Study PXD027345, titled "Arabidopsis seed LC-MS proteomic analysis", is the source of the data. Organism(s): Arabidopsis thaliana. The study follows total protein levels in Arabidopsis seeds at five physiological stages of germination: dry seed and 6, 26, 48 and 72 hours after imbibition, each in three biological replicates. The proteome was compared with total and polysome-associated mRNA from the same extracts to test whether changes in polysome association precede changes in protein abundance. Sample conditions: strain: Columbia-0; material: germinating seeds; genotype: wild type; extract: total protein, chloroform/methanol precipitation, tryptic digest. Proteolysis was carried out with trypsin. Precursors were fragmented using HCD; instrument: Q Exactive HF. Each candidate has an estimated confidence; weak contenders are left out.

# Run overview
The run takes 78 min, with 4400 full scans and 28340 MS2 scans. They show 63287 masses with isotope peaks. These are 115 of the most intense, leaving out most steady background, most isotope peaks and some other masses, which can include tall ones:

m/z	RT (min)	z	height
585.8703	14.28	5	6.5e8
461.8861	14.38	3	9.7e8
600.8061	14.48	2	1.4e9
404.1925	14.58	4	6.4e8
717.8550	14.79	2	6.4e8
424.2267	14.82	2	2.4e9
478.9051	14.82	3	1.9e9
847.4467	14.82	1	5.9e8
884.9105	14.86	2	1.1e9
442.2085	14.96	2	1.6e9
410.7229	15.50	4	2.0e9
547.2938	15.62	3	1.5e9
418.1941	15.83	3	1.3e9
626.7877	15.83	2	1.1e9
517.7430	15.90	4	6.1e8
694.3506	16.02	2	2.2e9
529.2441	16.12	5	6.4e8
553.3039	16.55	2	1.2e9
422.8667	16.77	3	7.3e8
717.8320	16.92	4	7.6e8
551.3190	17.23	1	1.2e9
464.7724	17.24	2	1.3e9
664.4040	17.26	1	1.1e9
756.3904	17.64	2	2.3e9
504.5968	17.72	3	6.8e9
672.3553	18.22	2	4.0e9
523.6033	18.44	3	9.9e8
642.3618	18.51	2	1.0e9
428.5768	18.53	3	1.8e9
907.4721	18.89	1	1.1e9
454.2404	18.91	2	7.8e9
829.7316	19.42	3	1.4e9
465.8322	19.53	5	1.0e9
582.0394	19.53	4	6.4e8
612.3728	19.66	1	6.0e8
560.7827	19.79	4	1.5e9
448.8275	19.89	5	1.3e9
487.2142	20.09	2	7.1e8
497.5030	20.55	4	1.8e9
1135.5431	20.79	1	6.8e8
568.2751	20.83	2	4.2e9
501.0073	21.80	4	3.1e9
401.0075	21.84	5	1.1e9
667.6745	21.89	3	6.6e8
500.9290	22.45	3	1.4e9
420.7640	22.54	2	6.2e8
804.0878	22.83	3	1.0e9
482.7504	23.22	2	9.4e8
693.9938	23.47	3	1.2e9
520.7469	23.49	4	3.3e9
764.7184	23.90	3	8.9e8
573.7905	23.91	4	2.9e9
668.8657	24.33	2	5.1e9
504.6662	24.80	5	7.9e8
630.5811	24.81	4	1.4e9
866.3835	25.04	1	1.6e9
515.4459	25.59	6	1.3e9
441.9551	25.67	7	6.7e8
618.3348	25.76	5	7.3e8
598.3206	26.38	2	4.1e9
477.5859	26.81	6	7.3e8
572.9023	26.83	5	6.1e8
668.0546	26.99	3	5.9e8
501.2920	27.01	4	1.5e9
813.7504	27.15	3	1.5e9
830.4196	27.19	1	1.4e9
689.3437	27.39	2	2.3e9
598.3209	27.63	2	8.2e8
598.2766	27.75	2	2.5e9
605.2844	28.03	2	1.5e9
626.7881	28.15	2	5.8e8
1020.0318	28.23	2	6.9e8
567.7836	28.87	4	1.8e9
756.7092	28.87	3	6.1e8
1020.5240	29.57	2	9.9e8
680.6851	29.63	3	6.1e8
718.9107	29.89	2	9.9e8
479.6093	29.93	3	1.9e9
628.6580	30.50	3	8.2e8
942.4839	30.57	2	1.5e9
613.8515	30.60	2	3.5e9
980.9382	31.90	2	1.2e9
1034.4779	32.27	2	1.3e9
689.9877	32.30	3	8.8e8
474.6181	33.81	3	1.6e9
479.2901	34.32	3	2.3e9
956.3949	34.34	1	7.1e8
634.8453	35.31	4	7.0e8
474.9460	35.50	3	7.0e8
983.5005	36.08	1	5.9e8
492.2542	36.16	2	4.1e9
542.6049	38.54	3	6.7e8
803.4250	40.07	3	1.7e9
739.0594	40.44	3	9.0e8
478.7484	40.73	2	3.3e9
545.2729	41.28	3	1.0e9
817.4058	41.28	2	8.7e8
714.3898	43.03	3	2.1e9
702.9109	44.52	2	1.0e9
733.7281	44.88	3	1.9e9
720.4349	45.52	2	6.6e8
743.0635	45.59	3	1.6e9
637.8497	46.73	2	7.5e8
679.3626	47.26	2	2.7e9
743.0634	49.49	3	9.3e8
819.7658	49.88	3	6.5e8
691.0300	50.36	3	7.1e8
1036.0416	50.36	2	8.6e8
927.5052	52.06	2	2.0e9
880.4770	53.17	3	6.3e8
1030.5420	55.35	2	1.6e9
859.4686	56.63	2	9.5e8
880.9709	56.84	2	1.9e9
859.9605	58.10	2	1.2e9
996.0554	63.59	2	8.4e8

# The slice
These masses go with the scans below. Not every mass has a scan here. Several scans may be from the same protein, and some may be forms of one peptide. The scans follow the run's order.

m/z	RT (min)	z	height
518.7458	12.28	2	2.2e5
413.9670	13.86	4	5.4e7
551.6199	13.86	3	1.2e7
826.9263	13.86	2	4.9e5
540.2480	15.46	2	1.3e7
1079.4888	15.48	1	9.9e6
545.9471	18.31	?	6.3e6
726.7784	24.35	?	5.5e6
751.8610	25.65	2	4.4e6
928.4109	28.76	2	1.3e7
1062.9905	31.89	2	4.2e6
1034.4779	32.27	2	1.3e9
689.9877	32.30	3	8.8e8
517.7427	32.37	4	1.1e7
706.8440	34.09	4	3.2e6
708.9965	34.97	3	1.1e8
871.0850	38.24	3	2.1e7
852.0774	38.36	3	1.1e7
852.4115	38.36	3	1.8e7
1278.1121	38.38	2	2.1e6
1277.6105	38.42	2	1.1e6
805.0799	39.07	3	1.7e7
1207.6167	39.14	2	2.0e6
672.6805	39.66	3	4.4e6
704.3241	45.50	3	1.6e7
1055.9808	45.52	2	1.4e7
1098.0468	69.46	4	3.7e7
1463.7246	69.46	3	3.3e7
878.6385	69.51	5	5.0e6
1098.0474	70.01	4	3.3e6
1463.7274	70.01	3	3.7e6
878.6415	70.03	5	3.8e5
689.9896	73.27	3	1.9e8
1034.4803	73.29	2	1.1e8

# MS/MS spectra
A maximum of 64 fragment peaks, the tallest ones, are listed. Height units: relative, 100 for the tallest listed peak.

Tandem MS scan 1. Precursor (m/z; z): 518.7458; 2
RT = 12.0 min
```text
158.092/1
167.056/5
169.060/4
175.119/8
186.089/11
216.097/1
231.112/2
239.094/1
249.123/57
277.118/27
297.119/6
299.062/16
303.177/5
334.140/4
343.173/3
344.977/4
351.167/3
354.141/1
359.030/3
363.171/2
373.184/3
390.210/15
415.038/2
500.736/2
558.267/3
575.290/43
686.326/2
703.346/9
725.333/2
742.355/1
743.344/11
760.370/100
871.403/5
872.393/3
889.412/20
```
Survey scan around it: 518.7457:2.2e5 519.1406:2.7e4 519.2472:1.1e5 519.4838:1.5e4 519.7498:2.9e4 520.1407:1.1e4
What each peak is:
- y1, 175.119
- y2, 303.177
- y3, 390.210
- y5, 575.290
- y6, 703.346
- y7, 760.370
- y8, 889.412
- b2, 277.118
- b3, 334.140
- y1-NH3, 158.092
- y3-NH3, 373.184
- y5-NH3, 558.267
- y6-NH3, 686.326
- y6-H2O^2, 343.173
- y7-H2O, 742.355
- y7-NH3, 743.344
- y8-H2O, 871.403
- y8-NH3, 872.393
- a2, 249.123
- int GQ, 186.089
- int QS, 216.097
Assignment: FEGQGQSQR, 99%
From: 12S seed storage protein CRA1 (CRA1, P15455)

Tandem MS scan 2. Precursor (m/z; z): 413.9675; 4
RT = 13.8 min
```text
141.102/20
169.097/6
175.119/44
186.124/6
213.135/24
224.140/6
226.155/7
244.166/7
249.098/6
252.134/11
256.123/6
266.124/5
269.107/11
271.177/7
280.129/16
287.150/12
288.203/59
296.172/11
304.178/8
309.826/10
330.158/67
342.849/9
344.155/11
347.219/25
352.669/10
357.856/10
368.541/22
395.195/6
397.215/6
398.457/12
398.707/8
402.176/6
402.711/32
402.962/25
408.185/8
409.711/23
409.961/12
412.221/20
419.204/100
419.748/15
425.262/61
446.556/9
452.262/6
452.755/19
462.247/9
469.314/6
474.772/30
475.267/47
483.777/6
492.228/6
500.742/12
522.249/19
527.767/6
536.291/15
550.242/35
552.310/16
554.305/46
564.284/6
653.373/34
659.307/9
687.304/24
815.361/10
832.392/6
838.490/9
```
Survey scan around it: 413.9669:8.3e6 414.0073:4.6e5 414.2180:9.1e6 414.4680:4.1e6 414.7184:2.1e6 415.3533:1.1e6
What each peak is:
- y1, 175.119
- y2, 288.203
- y3, 425.262
- y3^2, 213.135
- y4, 554.305
- y5, 653.373
- y6, 838.490
- y6^2, 419.748
- y7^2, 483.777
- y8^2, 552.310
- y8^3, 368.541
- y9^3, 412.221
- b2, 304.178
- b3, 419.204
- b4, 550.242
- b5, 687.304
- b5^2, 344.155
- b6, 815.361
- b6^2, 408.185
- b7^2, 500.742
- y2-NH3, 271.177
- y4-H2O, 536.291
- y7-H2O^2, 474.772
- y7-NH3^2, 475.267
- b2-NH3, 287.150
- b3-NH3, 402.176
- b7-NH3^2, 492.228
- a4, 522.249
- a5, 659.307
- p-NH3^4, 409.711
- int HQ, 266.124
- int MH, 269.107
- p-NH3^4 M+1, 409.961
Assignment: FRDMHQK(+57.02)VEHIR, 45% or FRDMHQK(+57.02)VEHLR, 45%
I/L variants: identical fragment masses.
From: 12S seed storage protein CRA1 (CRA1, P15455) (or a close relative)

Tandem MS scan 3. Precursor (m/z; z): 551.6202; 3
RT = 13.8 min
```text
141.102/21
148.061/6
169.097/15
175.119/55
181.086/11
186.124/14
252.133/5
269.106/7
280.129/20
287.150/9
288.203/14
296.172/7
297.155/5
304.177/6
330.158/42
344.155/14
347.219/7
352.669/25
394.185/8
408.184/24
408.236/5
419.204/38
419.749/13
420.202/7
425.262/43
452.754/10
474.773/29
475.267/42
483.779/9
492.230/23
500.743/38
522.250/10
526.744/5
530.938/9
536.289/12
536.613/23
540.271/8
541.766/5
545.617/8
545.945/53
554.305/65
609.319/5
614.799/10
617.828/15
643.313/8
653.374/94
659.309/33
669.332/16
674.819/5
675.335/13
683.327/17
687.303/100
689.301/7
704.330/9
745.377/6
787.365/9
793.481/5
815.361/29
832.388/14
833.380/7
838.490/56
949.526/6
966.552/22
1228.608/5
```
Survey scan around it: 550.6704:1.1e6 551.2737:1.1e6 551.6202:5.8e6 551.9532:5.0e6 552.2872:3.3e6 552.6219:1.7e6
What each peak is:
- y1, 175.119
- y2, 288.203
- y3, 425.262
- y4, 554.305
- y5, 653.374
- y6, 838.490
- y6^2, 419.749
- y7, 966.552
- y7^2, 483.779
- y9^2, 617.828
- y10^2, 675.335
- b2, 304.177
- b3, 419.204
- b5, 687.303
- b5^2, 344.155
- b6, 815.361
- b6^2, 408.184
- b7^2, 500.743
- b9^2, 614.799
- b10^2, 683.327
- y3-NH3, 408.236
- y4-H2O, 536.289
- y7-NH3, 949.526
- y7-H2O^2, 474.773
- y7-NH3^2, 475.267
- y9-NH3^2, 609.319
- b2-NH3, 287.150
- b7-NH3^2, 492.230
- b8-NH3^2, 541.766
- b10-NH3^2, 674.819
- a5, 659.309
- a6, 787.365
- p-H2O^3, 545.617
- p-NH3^3, 545.945
- int MH, 269.106
Assignment: FRDMHQK(+57.02)VEHIR, 45% or FRDMHQK(+57.02)VEHLR, 45%
I/L variants: identical fragment masses.
From: 12S seed storage protein CRA1 (CRA1, P15455) (or a close relative)

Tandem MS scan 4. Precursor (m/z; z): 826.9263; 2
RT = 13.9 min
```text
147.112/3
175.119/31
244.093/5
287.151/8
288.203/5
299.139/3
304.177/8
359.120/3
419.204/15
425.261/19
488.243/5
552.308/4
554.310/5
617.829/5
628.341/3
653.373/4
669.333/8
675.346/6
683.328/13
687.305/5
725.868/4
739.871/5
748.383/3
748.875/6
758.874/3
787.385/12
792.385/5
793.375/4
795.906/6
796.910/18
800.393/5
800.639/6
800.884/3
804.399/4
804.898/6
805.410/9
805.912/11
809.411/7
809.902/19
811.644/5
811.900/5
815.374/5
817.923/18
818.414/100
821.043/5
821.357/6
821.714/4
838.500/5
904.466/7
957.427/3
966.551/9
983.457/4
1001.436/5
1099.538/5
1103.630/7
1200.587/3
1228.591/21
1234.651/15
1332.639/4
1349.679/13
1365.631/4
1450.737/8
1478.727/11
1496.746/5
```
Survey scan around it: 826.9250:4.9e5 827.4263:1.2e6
What each peak is:
- y1, 175.119
- y2, 288.203
- y3, 425.261
- y4, 554.310
- y5, 653.373
- y7, 966.551
- y8^2, 552.308
- y9, 1234.651
- y9^2, 617.829
- y10, 1349.679
- y10^2, 675.346
- b2, 304.177
- b3, 419.204
- b5, 687.305
- b8, 1099.538
- b9, 1228.591
- b10^2, 683.328
- b11, 1478.727
- b11^2, 739.871
- y10-NH3, 1332.639
- b2-NH3, 287.151
- b7-NH3, 983.457
- a11, 1450.737
- p-H2O^2, 817.923
- p-NH3^2, 818.414
Assignment: FRDMHQK(+57.02)VEHIR, 35% or FRDMHQK(+57.02)VEHLR, 35% or other, 30%
I/L variants: identical fragment masses.
From: 12S seed storage protein CRA1 (CRA1, P15455) (or a close relative), if the peptide is right

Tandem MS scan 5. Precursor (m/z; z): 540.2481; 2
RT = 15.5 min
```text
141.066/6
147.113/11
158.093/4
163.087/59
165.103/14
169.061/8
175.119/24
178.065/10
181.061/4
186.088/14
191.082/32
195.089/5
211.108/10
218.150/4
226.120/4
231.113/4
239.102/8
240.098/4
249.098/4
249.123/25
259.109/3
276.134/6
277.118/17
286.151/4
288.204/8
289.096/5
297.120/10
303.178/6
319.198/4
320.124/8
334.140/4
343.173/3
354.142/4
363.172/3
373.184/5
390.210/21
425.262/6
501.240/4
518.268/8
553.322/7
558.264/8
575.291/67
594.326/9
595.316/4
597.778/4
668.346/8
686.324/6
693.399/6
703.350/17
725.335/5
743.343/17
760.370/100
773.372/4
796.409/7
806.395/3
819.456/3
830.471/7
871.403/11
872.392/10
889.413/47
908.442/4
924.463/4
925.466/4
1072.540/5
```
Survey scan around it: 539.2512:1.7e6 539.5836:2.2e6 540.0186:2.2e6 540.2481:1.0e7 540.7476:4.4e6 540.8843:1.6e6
Relative to scan 1, the neutral mass is about 43.00 Da heavier. Shared peaks include scan 1's y1, y2, y3, y5, y6, y7 and y8. Moved by the same mass: scan 1's b2 to 320.124.
What each peak is:
- y1, 175.119
- y2, 303.178
- y3, 390.210
- y4, 518.268
- y5, 575.291
- y6, 703.350
- y7, 760.370
- y8, 889.413
- b1, 191.082
- b2, 320.124
- y1-NH3, 158.093
- y2-NH3, 286.151
- y3-NH3, 373.184
- y4-NH3, 501.240
- y5-NH3, 558.264
- y6-NH3, 686.324
- y6-H2O^2, 343.173
- y7-NH3, 743.343
- y8-H2O, 871.403
- y8-NH3, 872.392
- a1, 163.087
- int GQ, 186.088
Assignment: (+43.01)-FEGQGQSQR, 90%
From: 12S seed storage protein CRA1 (CRA1, P15455)

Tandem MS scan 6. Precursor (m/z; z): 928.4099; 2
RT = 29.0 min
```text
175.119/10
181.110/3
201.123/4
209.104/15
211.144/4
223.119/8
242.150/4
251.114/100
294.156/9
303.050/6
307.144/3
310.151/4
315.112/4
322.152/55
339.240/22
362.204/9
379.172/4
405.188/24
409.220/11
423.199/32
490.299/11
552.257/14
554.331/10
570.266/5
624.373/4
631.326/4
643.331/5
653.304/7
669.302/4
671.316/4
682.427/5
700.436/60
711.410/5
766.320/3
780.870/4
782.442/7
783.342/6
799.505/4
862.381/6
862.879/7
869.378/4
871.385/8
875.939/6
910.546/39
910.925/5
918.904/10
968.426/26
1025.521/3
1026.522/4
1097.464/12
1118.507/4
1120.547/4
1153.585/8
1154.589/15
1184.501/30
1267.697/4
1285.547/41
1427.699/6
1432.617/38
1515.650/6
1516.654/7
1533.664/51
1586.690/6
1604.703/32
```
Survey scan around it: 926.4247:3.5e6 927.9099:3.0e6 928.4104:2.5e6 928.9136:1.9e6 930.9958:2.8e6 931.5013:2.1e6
What each peak is: nothing assigned
Assignment: unidentified

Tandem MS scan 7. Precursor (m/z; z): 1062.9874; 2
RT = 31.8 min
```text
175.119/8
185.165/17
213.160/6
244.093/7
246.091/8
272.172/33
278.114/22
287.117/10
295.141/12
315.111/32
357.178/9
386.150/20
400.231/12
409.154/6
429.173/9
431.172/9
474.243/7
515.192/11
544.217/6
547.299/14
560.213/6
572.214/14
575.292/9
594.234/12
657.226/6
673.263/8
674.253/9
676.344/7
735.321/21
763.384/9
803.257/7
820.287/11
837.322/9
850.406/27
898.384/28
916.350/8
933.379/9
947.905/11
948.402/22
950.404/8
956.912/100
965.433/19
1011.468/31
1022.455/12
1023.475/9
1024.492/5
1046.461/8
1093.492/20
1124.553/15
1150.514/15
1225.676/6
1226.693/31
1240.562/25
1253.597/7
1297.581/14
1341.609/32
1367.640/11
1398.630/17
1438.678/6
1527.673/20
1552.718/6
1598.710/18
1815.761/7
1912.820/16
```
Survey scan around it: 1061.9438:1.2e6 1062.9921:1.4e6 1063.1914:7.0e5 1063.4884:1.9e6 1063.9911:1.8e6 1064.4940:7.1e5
What each peak is:
- y1, 175.119
- y2, 272.172
- y3, 400.231
- y4, 547.299
- y5, 676.344
- y7, 850.406
- y8, 965.433
- y9, 1093.492
- y10, 1240.562
- y11, 1341.609
- y12, 1527.673
- y13, 1598.710
- y15, 1815.761
- y16, 1912.820
- y16^2, 956.912
- b2, 213.160
- y8-NH3, 948.402
- y16-H2O^2, 947.905
- a2, 185.165
- int QD, 244.093
- int PGC(+57.02), 315.111
- int PGC(+57.02)A, 386.150
- int PGC(+57.02)AE(+57.02), 572.214
- int PGC(+57.02)AE(+57.02)T, 673.263
Assignment: VIPGC(+57.02)AE(+57.02)TFQDSSEFQPR, 40% or VIPGC(+57.02)AETFQD(+57.02)SSEFQPR, 30% or other, 30%
These differ only in where the modification sits.
From: 12S seed storage protein CRA1 (CRA1, P15455), if the peptide is right

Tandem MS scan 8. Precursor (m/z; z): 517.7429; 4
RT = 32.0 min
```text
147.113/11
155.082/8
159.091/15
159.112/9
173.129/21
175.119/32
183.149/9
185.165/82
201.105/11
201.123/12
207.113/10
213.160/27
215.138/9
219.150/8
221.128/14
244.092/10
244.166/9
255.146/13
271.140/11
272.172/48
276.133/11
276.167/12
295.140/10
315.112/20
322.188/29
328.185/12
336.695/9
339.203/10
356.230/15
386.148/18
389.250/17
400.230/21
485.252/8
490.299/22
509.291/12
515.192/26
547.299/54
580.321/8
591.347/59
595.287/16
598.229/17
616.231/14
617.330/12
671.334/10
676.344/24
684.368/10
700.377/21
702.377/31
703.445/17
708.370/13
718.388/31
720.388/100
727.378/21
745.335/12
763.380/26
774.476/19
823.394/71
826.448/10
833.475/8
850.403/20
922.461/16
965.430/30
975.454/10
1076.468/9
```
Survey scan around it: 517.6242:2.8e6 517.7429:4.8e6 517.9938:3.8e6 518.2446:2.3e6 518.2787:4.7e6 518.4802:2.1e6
What each peak is:
- y1, 175.119
- y2, 272.172
- y3, 400.230
- y4, 547.299
- y5, 676.344
- y6, 763.380
- y7, 850.403
- y8, 965.430
- b2, 213.160
- b9, 975.454
- y2-NH3, 255.146
- y9-NH3, 1076.468
- a2, 185.165
- int PGC(+57.02), 315.112
- int PGC(+57.02)A, 386.148
- int PGC(+57.02)AE, 515.192
Assignment: VIPGC(+57.02)AETFQDSSEFQPR, 99%
From: 12S seed storage protein CRA1 (CRA1, P15455)

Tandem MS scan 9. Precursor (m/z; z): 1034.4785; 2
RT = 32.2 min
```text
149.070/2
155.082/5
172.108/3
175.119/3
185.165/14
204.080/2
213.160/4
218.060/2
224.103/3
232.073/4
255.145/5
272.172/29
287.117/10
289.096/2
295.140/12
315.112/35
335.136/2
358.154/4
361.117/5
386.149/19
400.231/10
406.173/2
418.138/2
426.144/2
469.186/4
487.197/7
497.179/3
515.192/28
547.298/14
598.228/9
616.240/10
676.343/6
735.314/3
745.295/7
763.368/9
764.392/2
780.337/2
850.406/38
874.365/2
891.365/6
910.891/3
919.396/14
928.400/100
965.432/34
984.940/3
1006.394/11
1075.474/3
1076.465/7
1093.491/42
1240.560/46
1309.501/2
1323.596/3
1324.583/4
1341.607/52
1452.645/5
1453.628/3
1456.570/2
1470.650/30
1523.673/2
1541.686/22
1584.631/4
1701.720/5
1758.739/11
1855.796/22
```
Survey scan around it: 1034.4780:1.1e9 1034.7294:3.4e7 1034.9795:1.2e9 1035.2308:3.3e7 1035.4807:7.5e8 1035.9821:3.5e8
The same neutral mass as scan 8, at another charge and at about the same time. Shared peaks include scan 8's y1, y2, y3, y4, y5, y6, y7 and y8.
What each peak is:
- y1, 175.119
- y2, 272.172
- y3, 400.231
- y4, 547.298
- y5, 676.343
- y6, 763.368
- y7, 850.406
- y8, 965.432
- y9, 1093.491
- y10, 1240.560
- y11, 1341.607
- y12, 1470.650
- y13, 1541.686
- y14, 1701.720
- y15, 1758.739
- y16, 1855.796
- y16^2, 928.400
- y17^2, 984.940
- b2, 213.160
- y2-NH3, 255.145
- y9-H2O, 1075.474
- y9-NH3, 1076.465
- y11-H2O, 1323.596
- y11-NH3, 1324.583
- y12-H2O, 1452.645
- y12-NH3, 1453.628
- y13-H2O, 1523.673
- y16-H2O^2, 919.396
- a2, 185.165
- int PG, 155.082
- int C(+57.02)A-CO, 204.080
- int GC(+57.02), 218.060
- int C(+57.02)A, 232.073
- int GC(+57.02)A, 289.096
- int PGC(+57.02), 315.112
- int C(+57.02)AE, 361.117
- int PGC(+57.02)A, 386.149
- int GC(+57.02)AE, 418.138
- int PGC(+57.02)AE, 515.192
- int PGC(+57.02)AET, 616.240
Assignment: VIPGC(+57.02)AETFQDSSEFQPR, 99%
From: 12S seed storage protein CRA1 (CRA1, P15455)

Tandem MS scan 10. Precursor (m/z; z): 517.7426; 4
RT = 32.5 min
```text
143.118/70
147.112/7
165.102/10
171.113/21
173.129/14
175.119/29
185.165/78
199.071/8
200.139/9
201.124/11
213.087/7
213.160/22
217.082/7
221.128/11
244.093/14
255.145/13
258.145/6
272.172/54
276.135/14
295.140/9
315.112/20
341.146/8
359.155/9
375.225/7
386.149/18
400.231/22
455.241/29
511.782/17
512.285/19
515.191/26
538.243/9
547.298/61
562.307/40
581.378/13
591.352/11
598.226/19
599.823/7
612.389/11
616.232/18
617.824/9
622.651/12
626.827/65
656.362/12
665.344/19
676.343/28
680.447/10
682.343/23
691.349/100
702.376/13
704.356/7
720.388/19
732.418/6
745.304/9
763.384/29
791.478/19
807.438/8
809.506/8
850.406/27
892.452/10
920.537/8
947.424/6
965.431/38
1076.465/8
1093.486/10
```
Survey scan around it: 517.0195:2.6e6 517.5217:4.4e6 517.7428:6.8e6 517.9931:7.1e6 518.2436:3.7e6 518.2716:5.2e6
The same neutral mass as scan 9, in a different charge state and at about the same time. The peaks in common include that scan's y1, y2, y3, y4, y5, y7, y8 and y9.
What each peak is:
- y1, 175.119
- y2, 272.172
- y3, 400.231
- y4, 547.298
- y5, 676.343
- y7, 850.406
- y8, 965.431
- y9, 1093.486
- b2, 213.160
- y2-NH3, 255.145
- y8-H2O, 947.424
- y9-NH3, 1076.465
- y9-H2O^2, 538.243
- a2, 185.165
- int PGC(+57.02), 315.112
- int PGC(+57.02)A, 386.149
- int PGC(+57.02)AE, 515.191
Assignment: VIPGC(+57.02)AETFQDSSEFQPR, 99%
From: 12S seed storage protein CRA1 (CRA1, P15455)

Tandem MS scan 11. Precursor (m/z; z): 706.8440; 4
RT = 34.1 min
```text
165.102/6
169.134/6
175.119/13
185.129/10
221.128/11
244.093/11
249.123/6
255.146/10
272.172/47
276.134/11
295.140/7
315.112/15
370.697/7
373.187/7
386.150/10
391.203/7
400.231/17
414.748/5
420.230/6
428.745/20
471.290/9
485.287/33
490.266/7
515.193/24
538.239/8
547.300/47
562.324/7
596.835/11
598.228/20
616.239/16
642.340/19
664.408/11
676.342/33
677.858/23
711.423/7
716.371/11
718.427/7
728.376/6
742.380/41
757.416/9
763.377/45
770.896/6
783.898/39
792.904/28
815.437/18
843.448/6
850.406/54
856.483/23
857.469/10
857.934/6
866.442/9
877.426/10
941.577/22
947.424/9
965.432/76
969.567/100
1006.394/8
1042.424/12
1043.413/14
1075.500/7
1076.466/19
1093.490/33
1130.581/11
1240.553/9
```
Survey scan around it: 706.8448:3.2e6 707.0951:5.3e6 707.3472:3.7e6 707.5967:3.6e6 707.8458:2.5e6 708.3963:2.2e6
What each peak is:
- y1, 175.119
- y2, 272.172
- y3, 400.231
- y4, 547.300
- y5, 676.342
- y6, 763.377
- y7, 850.406
- y8, 965.432
- y9, 1093.490
- y10, 1240.553
- b7, 757.416
- b8, 856.483
- b8^2, 428.745
- b9, 969.567
- b9^2, 485.287
- b11^2, 562.324
- b12^2, 642.340
- b13^2, 677.858
- b14^2, 742.380
- b15^2, 792.904
- b16^2, 866.442
- y2-NH3, 255.146
- y6-H2O^2, 373.187
- y8-H2O, 947.424
- y9-NH3, 1076.466
- y9-H2O^2, 538.239
- b7-NH3^2, 370.697
- b8-NH3^2, 420.230
- b15-H2O^2, 783.898
- a9, 941.577
- int TF-CO, 221.128
- int QD, 244.093
- int TF, 249.123
- int FQ, 276.134
- int PGC(+57.02), 315.112
- int PGC(+57.02)A, 386.150
- int PGC(+57.02)AE, 515.193
- int PGC(+57.02)AET, 616.239
Assignment: GRGLMGK(+57.02)VIPGC(+57.02)AETFQDSSEFQPR, 35% or (+57.02)-GRGLMGKVIPGC(+57.02)AETFQDSSEFQPR, 20% or GRGLM(+57.02)GKVIPGC(+57.02)AETFQDSSEFQPR, 10% or other, 35%
These differ only in where the modification sits.
From: 12S seed storage protein CRA1 (CRA1, P15455), if the peptide is right

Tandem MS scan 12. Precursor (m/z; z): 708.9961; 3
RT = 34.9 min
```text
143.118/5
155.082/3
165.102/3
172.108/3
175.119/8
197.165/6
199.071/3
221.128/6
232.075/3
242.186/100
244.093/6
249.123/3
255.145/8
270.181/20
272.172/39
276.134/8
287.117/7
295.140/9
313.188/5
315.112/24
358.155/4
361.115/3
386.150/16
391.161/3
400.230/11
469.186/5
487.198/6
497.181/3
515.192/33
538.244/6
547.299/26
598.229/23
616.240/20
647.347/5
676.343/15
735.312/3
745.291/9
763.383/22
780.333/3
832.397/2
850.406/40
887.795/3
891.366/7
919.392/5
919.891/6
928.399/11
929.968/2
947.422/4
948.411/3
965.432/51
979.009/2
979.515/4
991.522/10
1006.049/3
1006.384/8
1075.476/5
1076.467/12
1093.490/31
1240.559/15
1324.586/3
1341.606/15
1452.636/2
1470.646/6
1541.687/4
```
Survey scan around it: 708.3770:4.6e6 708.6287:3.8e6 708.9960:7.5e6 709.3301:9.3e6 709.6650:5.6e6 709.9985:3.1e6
Against scan 8, the neutral mass is about 57.02 Da heavier. Shared peaks include that scan's y1, y2, y3, y4, y5, y7 and y8. Shifted by that mass: scan 8's b2 to 270.181.
What each peak is:
- y1, 175.119
- y2, 272.172
- y3, 400.230
- y4, 547.299
- y5, 676.343
- y7, 850.406
- y8, 965.432
- y9, 1093.490
- y10, 1240.559
- y11, 1341.606
- y12, 1470.646
- y13, 1541.687
- y16^2, 928.399
- b2, 270.181
- y2-NH3, 255.145
- y7-H2O, 832.397
- y8-H2O, 947.422
- y8-NH3, 948.411
- y9-H2O, 1075.476
- y9-NH3, 1076.467
- y9-H2O^2, 538.244
- y11-NH3, 1324.586
- y12-H2O, 1452.636
- y16-H2O^2, 919.392
- y16-NH3^2, 919.891
- a2, 242.186
- int PG, 155.082
- int TF-CO, 221.128
- int C(+57.02)A, 232.075
- int QD, 244.093
- int TF, 249.123
- int FQ, 276.134
- int PGC(+57.02), 315.112
- int C(+57.02)AE, 361.115
- int PGC(+57.02)A, 386.150
- int FQD, 391.161
- int PGC(+57.02)AE, 515.192
- int PGC(+57.02)AET, 616.240
Assignment: (+57.02)-VIPGC(+57.02)AETFQDSSEFQPR, 55% or other, 45%
From: 12S seed storage protein CRA1 (CRA1, P15455), if the peptide is right

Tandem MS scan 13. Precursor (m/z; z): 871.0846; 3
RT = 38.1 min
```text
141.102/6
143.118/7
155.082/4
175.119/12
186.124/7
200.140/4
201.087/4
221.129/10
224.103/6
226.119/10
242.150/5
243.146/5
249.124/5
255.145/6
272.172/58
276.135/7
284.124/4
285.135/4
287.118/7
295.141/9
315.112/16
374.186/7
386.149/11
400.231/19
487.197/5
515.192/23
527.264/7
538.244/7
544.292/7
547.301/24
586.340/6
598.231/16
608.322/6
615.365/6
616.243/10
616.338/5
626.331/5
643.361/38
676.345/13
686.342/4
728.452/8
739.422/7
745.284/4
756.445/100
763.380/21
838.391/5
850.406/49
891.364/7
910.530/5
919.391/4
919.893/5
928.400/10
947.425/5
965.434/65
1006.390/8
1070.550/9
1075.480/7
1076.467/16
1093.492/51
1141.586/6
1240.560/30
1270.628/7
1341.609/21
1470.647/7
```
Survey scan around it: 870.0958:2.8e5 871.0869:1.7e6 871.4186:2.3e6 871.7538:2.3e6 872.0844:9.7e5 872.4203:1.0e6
What each peak is:
- y1, 175.119
- y2, 272.172
- y3, 400.231
- y4, 547.301
- y5, 676.345
- y6, 763.380
- y7, 850.406
- y8, 965.434
- y9, 1093.492
- y10, 1240.560
- y11, 1341.609
- y12, 1470.647
- y16^2, 928.400
- b5, 544.292
- b6, 643.361
- b7, 756.445
- b10, 1070.550
- b11, 1141.586
- b12, 1270.628
- b13^2, 686.342
- y2-NH3, 255.145
- y8-H2O, 947.425
- y9-H2O, 1075.480
- y9-NH3, 1076.467
- y9-H2O^2, 538.244
- y16-H2O^2, 919.391
- y16-NH3^2, 919.893
- b5-NH3, 527.264
- b6-NH3, 626.331
- b7-NH3, 739.422
- a2, 200.140
- a6, 615.365
- a7, 728.452
- int PG, 155.082
- int GK, 186.124
- int AE, 201.087
- int TF-CO, 221.129
- int QP, 226.119
- int TF, 249.124
- int FQ, 276.135
- int PGC(+57.02), 315.112
- int PGC(+57.02)A, 386.149
- int PGC(+57.02)AE, 515.192
- int PGC(+57.02)AET, 616.243
Assignment: (+57.02)-GLMGKVIPGC(+57.02)AETFQDSSEFQPR, 50% or GLMGK(+57.02)VIPGC(+57.02)AETFQDSSEFQPR, 20% or other, 30%
These differ only in where the modification sits.
From: 12S seed storage protein CRA1 (CRA1, P15455), if the peptide is right

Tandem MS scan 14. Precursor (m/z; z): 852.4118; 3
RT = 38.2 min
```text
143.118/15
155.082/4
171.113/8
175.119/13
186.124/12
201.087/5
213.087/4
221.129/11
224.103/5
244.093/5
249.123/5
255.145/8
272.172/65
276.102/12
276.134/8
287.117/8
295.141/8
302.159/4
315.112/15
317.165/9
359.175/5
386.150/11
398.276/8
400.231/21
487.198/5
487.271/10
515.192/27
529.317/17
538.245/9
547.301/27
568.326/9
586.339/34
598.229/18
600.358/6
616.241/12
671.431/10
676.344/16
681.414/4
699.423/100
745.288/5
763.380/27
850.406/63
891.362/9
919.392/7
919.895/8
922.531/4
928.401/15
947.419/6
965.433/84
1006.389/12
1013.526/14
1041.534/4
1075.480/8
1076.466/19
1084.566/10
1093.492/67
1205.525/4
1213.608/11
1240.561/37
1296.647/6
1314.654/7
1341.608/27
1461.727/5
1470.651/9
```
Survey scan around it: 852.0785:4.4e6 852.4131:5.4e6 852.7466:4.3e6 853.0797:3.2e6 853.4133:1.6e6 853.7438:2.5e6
What each peak is:
- y1, 175.119
- y2, 272.172
- y3, 400.231
- y4, 547.301
- y5, 676.344
- y6, 763.380
- y7, 850.406
- y8, 965.433
- y9, 1093.492
- y10, 1240.561
- y11, 1341.608
- y12, 1470.651
- y16^2, 928.401
- b2, 171.113
- b4, 359.175
- b5, 487.271
- b6, 586.339
- b7, 699.423
- b10, 1013.526
- b11, 1084.566
- b12, 1213.608
- b13, 1314.654
- b14, 1461.727
- y2-NH3, 255.145
- y8-H2O, 947.419
- y9-H2O, 1075.480
- y9-NH3, 1076.466
- y9-H2O^2, 538.245
- y16-H2O^2, 919.392
- y16-NH3^2, 919.895
- b6-H2O, 568.326
- b7-H2O, 681.414
- b13-H2O, 1296.647
- a2, 143.118
- a7, 671.431
- int PG, 155.082
- int GK, 186.124
- int AE, 201.087
- int TF-CO, 221.129
- int QD, 244.093
- int TF, 249.123
- int FQ, 276.134
- int PGC(+57.02), 315.112
- int MGK, 317.165
- int PGC(+57.02)A, 386.150
- int GKVI, 398.276
- int PGC(+57.02)AE, 515.192
- int PGC(+57.02)AET, 616.241
Assignment: GLMGKVIPGC(+57.02)AETFQDSSEFQPR picked at isotope +1, 99%
From: 12S seed storage protein CRA1 (CRA1, P15455)

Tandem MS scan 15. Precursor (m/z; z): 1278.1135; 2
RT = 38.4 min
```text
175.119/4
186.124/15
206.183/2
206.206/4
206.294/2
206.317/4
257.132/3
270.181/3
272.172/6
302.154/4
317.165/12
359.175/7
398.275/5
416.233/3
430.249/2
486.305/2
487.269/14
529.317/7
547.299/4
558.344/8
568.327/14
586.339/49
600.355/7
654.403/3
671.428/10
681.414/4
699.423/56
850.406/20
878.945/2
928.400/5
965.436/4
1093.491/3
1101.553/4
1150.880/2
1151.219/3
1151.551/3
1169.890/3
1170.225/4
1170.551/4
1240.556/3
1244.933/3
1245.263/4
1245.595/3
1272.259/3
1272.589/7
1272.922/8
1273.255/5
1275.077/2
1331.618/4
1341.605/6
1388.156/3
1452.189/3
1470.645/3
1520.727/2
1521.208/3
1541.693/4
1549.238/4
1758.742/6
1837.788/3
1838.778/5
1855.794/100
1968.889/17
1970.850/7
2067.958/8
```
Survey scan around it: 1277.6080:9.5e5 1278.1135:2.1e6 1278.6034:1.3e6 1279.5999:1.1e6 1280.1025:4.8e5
What each peak is:
- y1, 175.119
- y2, 272.172
- y4, 547.299
- y7, 850.406
- y8, 965.436
- y9, 1093.491
- y10, 1240.556
- y11, 1341.605
- y12, 1470.645
- y13, 1541.693
- y15, 1758.742
- y16, 1855.794
- y16^2, 928.400
- y17, 1968.889
- y18, 2067.958
- b3, 302.154
- b4, 359.175
- b5, 487.269
- b6, 586.339
- b7, 699.423
- y16-H2O, 1837.788
- y16-NH3, 1838.778
- b6-H2O, 568.327
- b7-H2O, 681.414
- a6, 558.344
- a7, 671.428
- int GK, 186.124
- int MGK, 317.165
- int GKVI, 398.275
- int MGKV, 416.233
- int LMGK, 430.249
Assignment: GLMGKVIPGC(+57.02)AETFQDSSEFQPR picked at isotope +1, 99%
From: 12S seed storage protein CRA1 (CRA1, P15455)

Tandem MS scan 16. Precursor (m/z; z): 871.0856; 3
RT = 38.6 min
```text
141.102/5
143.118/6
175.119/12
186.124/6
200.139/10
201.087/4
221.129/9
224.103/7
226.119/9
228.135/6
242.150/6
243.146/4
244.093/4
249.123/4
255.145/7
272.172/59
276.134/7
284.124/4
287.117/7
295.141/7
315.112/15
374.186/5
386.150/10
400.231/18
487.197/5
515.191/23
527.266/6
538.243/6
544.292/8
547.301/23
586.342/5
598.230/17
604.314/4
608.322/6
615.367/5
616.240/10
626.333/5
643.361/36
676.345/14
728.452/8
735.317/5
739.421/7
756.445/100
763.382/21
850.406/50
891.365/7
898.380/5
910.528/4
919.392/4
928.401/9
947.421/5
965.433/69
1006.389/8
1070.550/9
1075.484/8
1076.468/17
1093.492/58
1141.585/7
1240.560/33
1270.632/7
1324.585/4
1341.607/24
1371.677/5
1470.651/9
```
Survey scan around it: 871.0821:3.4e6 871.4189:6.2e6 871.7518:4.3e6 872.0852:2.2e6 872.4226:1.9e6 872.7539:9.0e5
Relative to scan 8, this peptide measures about 543.29 Da heavier. Shared peaks include that scan's y1, y2, y3, y4, y5, y6, y7 and y8. Shifted by that mass: scan 8's b2 to 756.445 (b7 here).
What each peak is:
- y1, 175.119
- y2, 272.172
- y3, 400.231
- y4, 547.301
- y5, 676.345
- y6, 763.382
- y7, 850.406
- y8, 965.433
- y9, 1093.492
- y10, 1240.560
- y11, 1341.607
- y12, 1470.651
- y16^2, 928.401
- b2, 228.135
- b5, 544.292
- b6, 643.361
- b7, 756.445
- b10, 1070.550
- b11, 1141.585
- b12, 1270.632
- b13, 1371.677
- y2-NH3, 255.145
- y8-H2O, 947.421
- y9-H2O, 1075.484
- y9-NH3, 1076.468
- y9-H2O^2, 538.243
- y11-NH3, 1324.585
- y16-H2O^2, 919.392
- b5-NH3, 527.266
- b6-NH3, 626.333
- b7-NH3, 739.421
- a2, 200.139
- a6, 615.367
- a7, 728.452
- int GK, 186.124
- int AE, 201.087
- int TF-CO, 221.129
- int QP, 226.119
- int QD, 244.093
- int TF, 249.123
- int FQ, 276.134
- int PGC(+57.02), 315.112
- int PGC(+57.02)A, 386.150
- int PGC(+57.02)AE, 515.191
- int PGC(+57.02)AET, 616.240
Assignment: (+57.02)-GLMGKVIPGC(+57.02)AETFQDSSEFQPR, 70% or other, 30%
From: 12S seed storage protein CRA1 (CRA1, P15455), if the peptide is right

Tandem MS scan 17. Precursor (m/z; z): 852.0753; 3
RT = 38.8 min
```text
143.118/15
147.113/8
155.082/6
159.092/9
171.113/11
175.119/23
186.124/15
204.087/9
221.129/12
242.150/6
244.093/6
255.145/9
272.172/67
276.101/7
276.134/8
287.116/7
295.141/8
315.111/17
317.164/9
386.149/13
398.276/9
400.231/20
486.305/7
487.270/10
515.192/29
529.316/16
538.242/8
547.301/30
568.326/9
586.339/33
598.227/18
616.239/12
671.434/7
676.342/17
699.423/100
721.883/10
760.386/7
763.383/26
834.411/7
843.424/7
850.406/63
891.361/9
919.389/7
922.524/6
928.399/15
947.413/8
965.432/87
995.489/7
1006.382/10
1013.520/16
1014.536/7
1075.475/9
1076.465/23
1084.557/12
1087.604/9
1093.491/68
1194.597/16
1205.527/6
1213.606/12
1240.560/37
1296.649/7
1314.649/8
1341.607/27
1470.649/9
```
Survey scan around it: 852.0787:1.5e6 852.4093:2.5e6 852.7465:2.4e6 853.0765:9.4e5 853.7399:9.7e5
Against scan 8, the neutral mass is about 486.26 Da heavier. The peaks in common include that scan's y1, y2, y3, y4, y5, y7 and y8. Moved by the same mass: that scan's b2 to 699.423 (b7 here).
What each peak is:
- y1, 175.119
- y2, 272.172
- y3, 400.231
- y4, 547.301
- y5, 676.342
- y7, 850.406
- y8, 965.432
- y9, 1093.491
- y10, 1240.560
- y11, 1341.607
- y12, 1470.649
- y16^2, 928.399
- b2, 171.113
- b5, 487.270
- b6, 586.339
- b7, 699.423
- b10, 1013.520
- b11, 1084.557
- b12, 1213.606
- b13, 1314.649
- y2-NH3, 255.145
- y9-H2O, 1075.475
- y9-NH3, 1076.465
- y9-H2O^2, 538.242
- y16-H2O^2, 919.389
- b6-H2O, 568.326
- b13-H2O, 1296.649
- a2, 143.118
- int PG, 155.082
- int GK, 186.124
- int QD, 244.093
- int FQ, 276.134
- int PGC(+57.02), 315.111
- int MGK, 317.164
- int PGC(+57.02)A, 386.149
- int GKVI, 398.276
- int PGC(+57.02)AE, 515.192
- int PGC(+57.02)AET, 616.239
Assignment: GLMGKVIPGC(+57.02)AETFQDSSEFQPR, 99%
From: 12S seed storage protein CRA1 (CRA1, P15455)

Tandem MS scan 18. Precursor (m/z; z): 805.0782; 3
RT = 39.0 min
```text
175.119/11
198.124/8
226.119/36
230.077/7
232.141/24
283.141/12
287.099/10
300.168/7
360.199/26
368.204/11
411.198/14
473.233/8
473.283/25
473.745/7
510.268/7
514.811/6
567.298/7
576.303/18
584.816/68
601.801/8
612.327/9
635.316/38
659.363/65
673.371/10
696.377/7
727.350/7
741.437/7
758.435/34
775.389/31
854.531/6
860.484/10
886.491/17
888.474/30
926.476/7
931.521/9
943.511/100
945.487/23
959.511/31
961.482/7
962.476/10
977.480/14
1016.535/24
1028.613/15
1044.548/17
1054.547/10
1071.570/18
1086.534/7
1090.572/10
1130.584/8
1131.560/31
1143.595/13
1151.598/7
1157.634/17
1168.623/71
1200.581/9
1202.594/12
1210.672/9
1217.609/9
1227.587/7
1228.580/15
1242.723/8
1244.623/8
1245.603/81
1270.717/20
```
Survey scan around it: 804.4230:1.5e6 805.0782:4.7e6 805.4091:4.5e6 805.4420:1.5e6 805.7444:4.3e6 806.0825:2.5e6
What each peak is:
- y1, 175.119
- y2, 232.141
- y3, 360.199
- y4, 473.283
- y5, 659.363
- y6, 758.435
- y7, 886.491
- y8, 943.511
- y9, 1071.570
- y10, 1168.623
- y10^2, 584.816
- b3, 368.204
- b5, 612.327
- b6, 775.389
- b7, 888.474
- b8, 959.511
- b9, 1016.535
- b10, 1131.560
- b11, 1245.603
- y9-NH3, 1054.547
- y10-NH3, 1151.598
- y10-NH3^2, 576.303
- b11-H2O, 1227.587
- b11-NH3, 1228.580
- b13-NH3^2, 727.350
- a7, 860.484
- a8, 931.521
- a11, 1217.609
- int PQ-CO, 198.124
- int PQ, 226.119
- int N(+0.98)N, 230.077
- int PQG, 283.141
- int GN(+0.98)N, 287.099
- int PQGQ, 411.198
- int PQGQV, 510.268
Assignment: NPRPFYLAGN(+0.98)NPQGQVWLQGR, 75% or NPRPFYLAGNN(+0.98)PQGQVWLQGR, 20%
These differ only in where the modification sits.
From: 12S seed storage protein CRA1 (CRA1, P15455)

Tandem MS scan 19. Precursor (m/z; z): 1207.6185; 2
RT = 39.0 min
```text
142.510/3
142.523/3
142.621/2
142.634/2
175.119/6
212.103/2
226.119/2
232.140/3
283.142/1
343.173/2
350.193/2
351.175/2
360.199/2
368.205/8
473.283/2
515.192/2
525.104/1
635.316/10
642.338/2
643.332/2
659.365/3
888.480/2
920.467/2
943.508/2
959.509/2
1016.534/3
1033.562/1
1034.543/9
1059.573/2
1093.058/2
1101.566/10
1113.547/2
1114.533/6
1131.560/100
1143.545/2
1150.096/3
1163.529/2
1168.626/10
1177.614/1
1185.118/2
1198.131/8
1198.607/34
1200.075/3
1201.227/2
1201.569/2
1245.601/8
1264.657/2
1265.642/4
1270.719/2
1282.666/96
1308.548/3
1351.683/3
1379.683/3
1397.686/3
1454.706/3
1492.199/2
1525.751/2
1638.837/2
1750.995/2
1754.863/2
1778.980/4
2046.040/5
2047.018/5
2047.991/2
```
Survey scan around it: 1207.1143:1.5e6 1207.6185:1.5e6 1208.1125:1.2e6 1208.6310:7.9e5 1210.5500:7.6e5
What each peak is:
- y1, 175.119
- y2, 232.140
- y3, 360.199
- y4, 473.283
- y5, 659.365
- y8, 943.508
- y10, 1168.626
- y12, 1397.686
- y13, 1454.706
- y14, 1525.751
- y15, 1638.837
- y18, 2046.040
- y19^2, 1101.566
- y20^2, 1150.096
- b2, 212.103
- b3, 368.205
- b7, 888.480
- b8, 959.509
- b9, 1016.534
- b11, 1245.601
- b16, 1754.863
- y3-NH3, 343.173
- y19-NH3^2, 1093.058
- b3-H2O, 350.193
- b3-NH3, 351.175
- b10-NH3, 1113.547
- p-NH3^2, 1198.607
- int PQG, 283.142
Assignment: NPRPFYLAGNN(+0.98)PQGQVWLQGR picked at isotope +1, 90%
From: 12S seed storage protein CRA1 (CRA1, P15455)

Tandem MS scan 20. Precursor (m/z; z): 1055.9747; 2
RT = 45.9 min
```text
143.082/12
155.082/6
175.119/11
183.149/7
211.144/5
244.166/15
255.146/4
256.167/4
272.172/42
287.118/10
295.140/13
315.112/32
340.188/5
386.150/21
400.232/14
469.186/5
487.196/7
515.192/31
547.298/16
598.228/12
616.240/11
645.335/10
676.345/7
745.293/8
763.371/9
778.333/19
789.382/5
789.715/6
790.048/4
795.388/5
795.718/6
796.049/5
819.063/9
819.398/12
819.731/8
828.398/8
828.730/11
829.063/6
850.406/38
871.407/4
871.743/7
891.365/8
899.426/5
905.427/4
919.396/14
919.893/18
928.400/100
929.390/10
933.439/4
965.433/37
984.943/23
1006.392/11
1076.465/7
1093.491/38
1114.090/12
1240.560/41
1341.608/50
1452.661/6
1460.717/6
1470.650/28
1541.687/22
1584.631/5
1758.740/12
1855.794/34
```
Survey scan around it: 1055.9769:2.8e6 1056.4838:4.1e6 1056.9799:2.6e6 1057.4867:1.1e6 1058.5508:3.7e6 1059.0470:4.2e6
Relative to scan 8, the neutral mass is about 42.99 Da heavier. Shared peaks include scan 8's y1, y2, y3, y4, y5, y6, y7 and y8.
What each peak is:
- y1, 175.119
- y2, 272.172
- y3, 400.232
- y4, 547.298
- y5, 676.345
- y6, 763.371
- y7, 850.406
- y8, 965.433
- y9, 1093.491
- y10, 1240.560
- y11, 1341.608
- y12, 1470.650
- y13, 1541.687
- y15, 1758.740
- y16, 1855.794
- y16^2, 928.400
- y17^2, 984.943
- b1, 143.082
- b2, 256.167
- y2-NH3, 255.146
- y9-NH3, 1076.465
- y16-H2O^2, 919.396
- y16-NH3^2, 919.893
- int PG, 155.082
- int IP-CO, 183.149
- int IP, 211.144
- int PGC(+57.02), 315.112
- int PGC(+57.02)A, 386.150
- int PGC(+57.02)AE, 515.192
- int PGC(+57.02)AET, 616.240
Assignment: (+43.01)-VIPGC(+57.02)AETFQDSSEFQPR, 85% or other, 15%
From: 12S seed storage protein CRA1 (CRA1, P15455)

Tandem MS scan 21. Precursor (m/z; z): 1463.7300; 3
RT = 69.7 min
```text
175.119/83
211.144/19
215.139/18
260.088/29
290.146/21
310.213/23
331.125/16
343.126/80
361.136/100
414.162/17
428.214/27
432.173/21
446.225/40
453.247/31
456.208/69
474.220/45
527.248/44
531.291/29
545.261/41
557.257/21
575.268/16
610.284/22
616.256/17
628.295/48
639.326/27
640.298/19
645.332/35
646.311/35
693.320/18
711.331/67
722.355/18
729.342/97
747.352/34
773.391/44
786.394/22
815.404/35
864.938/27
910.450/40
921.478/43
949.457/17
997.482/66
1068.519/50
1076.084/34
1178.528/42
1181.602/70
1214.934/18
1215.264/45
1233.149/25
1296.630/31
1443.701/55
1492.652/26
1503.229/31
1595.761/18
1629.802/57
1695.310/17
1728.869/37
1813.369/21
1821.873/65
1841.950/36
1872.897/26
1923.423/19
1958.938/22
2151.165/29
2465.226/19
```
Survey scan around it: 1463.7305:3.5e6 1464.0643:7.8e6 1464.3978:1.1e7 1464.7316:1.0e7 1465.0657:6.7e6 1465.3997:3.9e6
What each peak is:
- y1, 175.119
- y2, 290.146
- y4, 531.291
- y5, 645.332
- y6, 773.391
- y7, 910.450
- y8, 997.482
- y9, 1068.519
- y10, 1181.602
- y11, 1296.630
- y12, 1443.701
- y12^2, 722.355
- y14, 1629.802
- y14^2, 815.404
- y15, 1728.869
- y15^2, 864.938
- y16, 1841.950
- y16^2, 921.478
- y19, 2151.165
- y19^2, 1076.084
- y22^2, 1233.149
- b3, 260.088
- b4, 361.136
- b5, 474.220
- b6, 545.261
- b7, 646.311
- b8, 747.352
- b4-H2O, 343.126
- b5-H2O, 456.208
- b6-H2O, 527.248
- b7-H2O, 628.295
- b8-H2O, 729.342
- a5, 446.225
- int PL, 211.144
- int TI, 215.139
- int PLV, 310.213
- int PGVAQ, 453.247
- int PGVAQW, 639.326
Assignment: SGDTIATTPGVAQWFYNDGQEPLVIVSVFDLASHQNQLDR, 99%
From: 12S seed storage protein CRA1 (CRA1, P15455)

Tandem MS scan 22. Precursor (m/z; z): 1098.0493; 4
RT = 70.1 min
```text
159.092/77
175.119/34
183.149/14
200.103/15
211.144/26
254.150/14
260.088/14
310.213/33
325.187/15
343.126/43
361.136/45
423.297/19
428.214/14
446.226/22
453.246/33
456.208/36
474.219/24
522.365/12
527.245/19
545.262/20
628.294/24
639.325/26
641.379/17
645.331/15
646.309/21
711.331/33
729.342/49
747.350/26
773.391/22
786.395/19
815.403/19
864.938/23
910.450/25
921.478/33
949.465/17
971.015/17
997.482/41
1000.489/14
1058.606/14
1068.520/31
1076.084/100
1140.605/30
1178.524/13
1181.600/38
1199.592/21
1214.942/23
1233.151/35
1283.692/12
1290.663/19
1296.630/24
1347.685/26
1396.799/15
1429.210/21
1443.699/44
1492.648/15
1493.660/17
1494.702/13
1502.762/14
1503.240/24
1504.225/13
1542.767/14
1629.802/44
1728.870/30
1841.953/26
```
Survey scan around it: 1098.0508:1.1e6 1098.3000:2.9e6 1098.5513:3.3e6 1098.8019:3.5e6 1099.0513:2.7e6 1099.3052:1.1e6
Same neutral mass as scan 21, in a different charge state and at about the same time. The peaks in common include scan 21's y14, y14^2, y15, y15^2, y16, y16^2, y19^2 and y22^2.
What each peak is:
- y1, 175.119
- y5, 645.331
- y6, 773.391
- y7, 910.450
- y8, 997.482
- y9, 1068.520
- y10, 1181.600
- y11, 1296.630
- y12, 1443.699
- y13, 1542.767
- y14, 1629.802
- y14^2, 815.403
- y15, 1728.870
- y15^2, 864.938
- y16, 1841.953
- y16^2, 921.478
- y17^2, 971.015
- y19^2, 1076.084
- y20^2, 1140.605
- y22^2, 1233.151
- y23^2, 1290.663
- y24^2, 1347.685
- y25^2, 1429.210
- y32^3, 1214.942
- b3, 260.088
- b4, 361.136
- b5, 474.219
- b6, 545.262
- b7, 646.309
- b8, 747.350
- b11, 1000.489
- b13, 1199.592
- b4-H2O, 343.126
- b5-H2O, 456.208
- b6-H2O, 527.245
- b7-H2O, 628.294
- b8-H2O, 729.342
- a5, 446.226
- int PL-CO, 183.149
- int AQ, 200.103
- int PL, 211.144
- int PGV, 254.150
- int PLV, 310.213
- int PGVA, 325.187
- int PLVI, 423.297
- int PGVAQ, 453.246
- int PLVIV, 522.365
- int PGVAQW, 639.325
- W immonium, 159.092
Assignment: SGDTIATTPGVAQWFYNDGQEPLVIVSVFDLASHQNQLDR, 99%
From: 12S seed storage protein CRA1 (CRA1, P15455)

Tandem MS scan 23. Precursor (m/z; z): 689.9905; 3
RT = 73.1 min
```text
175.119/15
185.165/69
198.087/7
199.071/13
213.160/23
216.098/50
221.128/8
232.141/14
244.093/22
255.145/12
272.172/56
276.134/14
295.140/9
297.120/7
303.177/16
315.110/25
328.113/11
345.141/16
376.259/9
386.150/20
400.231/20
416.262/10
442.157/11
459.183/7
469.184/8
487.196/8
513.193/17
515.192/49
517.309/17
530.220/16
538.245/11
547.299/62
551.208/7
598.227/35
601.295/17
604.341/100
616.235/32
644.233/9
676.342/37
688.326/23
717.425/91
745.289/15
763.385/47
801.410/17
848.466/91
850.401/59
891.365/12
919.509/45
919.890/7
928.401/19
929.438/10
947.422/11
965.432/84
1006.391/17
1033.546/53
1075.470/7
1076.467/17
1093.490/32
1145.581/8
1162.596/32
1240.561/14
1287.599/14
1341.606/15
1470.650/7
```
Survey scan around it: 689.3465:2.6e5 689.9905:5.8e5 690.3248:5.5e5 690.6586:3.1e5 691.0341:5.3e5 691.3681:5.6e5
The same neutral mass as scan 8, at another charge, but 41 min later. The peaks in common include scan 8's b2, y1, y2, y3, y4, y5, y7 and y8.
What each peak is:
- y1, 175.119
- y2, 272.172
- y3, 400.231
- y4, 547.299
- y5, 676.342
- y7, 850.401
- y8, 965.432
- y9, 1093.490
- y10, 1240.561
- y11, 1341.606
- y12, 1470.650
- y16^2, 928.401
- b2, 213.160
- y2-NH3, 255.145
- y8-H2O, 947.422
- y9-NH3, 1076.467
- y9-H2O^2, 538.245
- y16-NH3^2, 919.890
- a2, 185.165
- int PGC(+57.02), 315.110
- int PGC(+57.02)A, 386.150
- int PGC(+57.02)AE, 515.192
Assignment: VIPGC(+57.02)AETFQDSSEFQPR, 99%
From: 12S seed storage protein CRA1 (CRA1, P15455)

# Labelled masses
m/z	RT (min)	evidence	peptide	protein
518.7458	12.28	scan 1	FEGQGQSQR	CRA1
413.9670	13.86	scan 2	FRDMHQK(+57.02)VEHIR (I or L uncertain)	CRA1 (or a close relative)
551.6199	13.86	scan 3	FRDMHQK(+57.02)VEHIR (I or L uncertain)	CRA1 (or a close relative)
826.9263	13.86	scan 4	FRDMHQK(+57.02)VEHIR (only a guess)	CRA1 (or a close relative), if the peptide is right
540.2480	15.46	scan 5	(+43.01)-FEGQGQSQR	CRA1
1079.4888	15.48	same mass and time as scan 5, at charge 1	(+43.01)-FEGQGQSQR	CRA1
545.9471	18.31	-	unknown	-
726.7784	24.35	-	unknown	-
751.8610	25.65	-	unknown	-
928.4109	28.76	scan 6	unknown	-
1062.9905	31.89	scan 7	VIPGC(+57.02)AE(+57.02)TFQDSSEFQPR (only a guess)	CRA1, if the peptide is right
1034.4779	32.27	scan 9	VIPGC(+57.02)AETFQDSSEFQPR	CRA1
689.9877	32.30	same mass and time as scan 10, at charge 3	VIPGC(+57.02)AETFQDSSEFQPR	CRA1
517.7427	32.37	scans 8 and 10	VIPGC(+57.02)AETFQDSSEFQPR	CRA1
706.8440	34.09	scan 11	GRGLMGK(+57.02)VIPGC(+57.02)AETFQDSSEFQPR (only a guess)	CRA1, if the peptide is right
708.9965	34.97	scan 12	(+57.02)-VIPGC(+57.02)AETFQDSSEFQPR (uncertain)	CRA1, if the peptide is right
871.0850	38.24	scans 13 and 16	(+57.02)-GLMGKVIPGC(+57.02)AETFQDSSEFQPR (uncertain)	CRA1, if the peptide is right
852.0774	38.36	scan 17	GLMGKVIPGC(+57.02)AETFQDSSEFQPR	CRA1
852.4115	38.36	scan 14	GLMGKVIPGC(+57.02)AETFQDSSEFQPR picked at isotope +1	CRA1
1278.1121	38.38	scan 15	GLMGKVIPGC(+57.02)AETFQDSSEFQPR picked at isotope +1	CRA1
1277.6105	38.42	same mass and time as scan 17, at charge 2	GLMGKVIPGC(+57.02)AETFQDSSEFQPR	CRA1
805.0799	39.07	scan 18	NPRPFYLAGN(+0.98)NPQGQVWLQGR (site uncertain)	CRA1
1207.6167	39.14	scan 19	NPRPFYLAGNN(+0.98)PQGQVWLQGR picked at isotope +1	CRA1
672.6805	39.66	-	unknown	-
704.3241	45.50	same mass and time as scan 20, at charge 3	(+43.01)-VIPGC(+57.02)AETFQDSSEFQPR	CRA1
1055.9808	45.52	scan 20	(+43.01)-VIPGC(+57.02)AETFQDSSEFQPR	CRA1
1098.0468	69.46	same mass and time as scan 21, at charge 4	SGDTIATTPGVAQWFYNDGQEPLVIVSVFDLASHQNQLDR	CRA1
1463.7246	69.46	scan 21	SGDTIATTPGVAQWFYNDGQEPLVIVSVFDLASHQNQLDR	CRA1
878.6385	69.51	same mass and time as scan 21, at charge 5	SGDTIATTPGVAQWFYNDGQEPLVIVSVFDLASHQNQLDR	CRA1
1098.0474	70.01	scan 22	SGDTIATTPGVAQWFYNDGQEPLVIVSVFDLASHQNQLDR	CRA1
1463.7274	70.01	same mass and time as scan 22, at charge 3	SGDTIATTPGVAQWFYNDGQEPLVIVSVFDLASHQNQLDR	CRA1
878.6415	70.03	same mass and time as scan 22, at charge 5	SGDTIATTPGVAQWFYNDGQEPLVIVSVFDLASHQNQLDR	CRA1
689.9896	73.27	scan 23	VIPGC(+57.02)AETFQDSSEFQPR	CRA1
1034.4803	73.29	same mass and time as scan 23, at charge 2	VIPGC(+57.02)AETFQDSSEFQPR	CRA1

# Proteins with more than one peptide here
- Scans 1, 2, 3, 5, 8, 9, 10, 14, 15, 17, 18, 19, 20, 21, 22 and 23: 6 peptides of 12S seed storage protein CRA1 (CRA1, P15455). These scans cover residues 103-207 of its 472 residues. 1 of the peptides could also come from a close relative. Scans 4, 7, 11, 12, 13 and 16 may belong here too.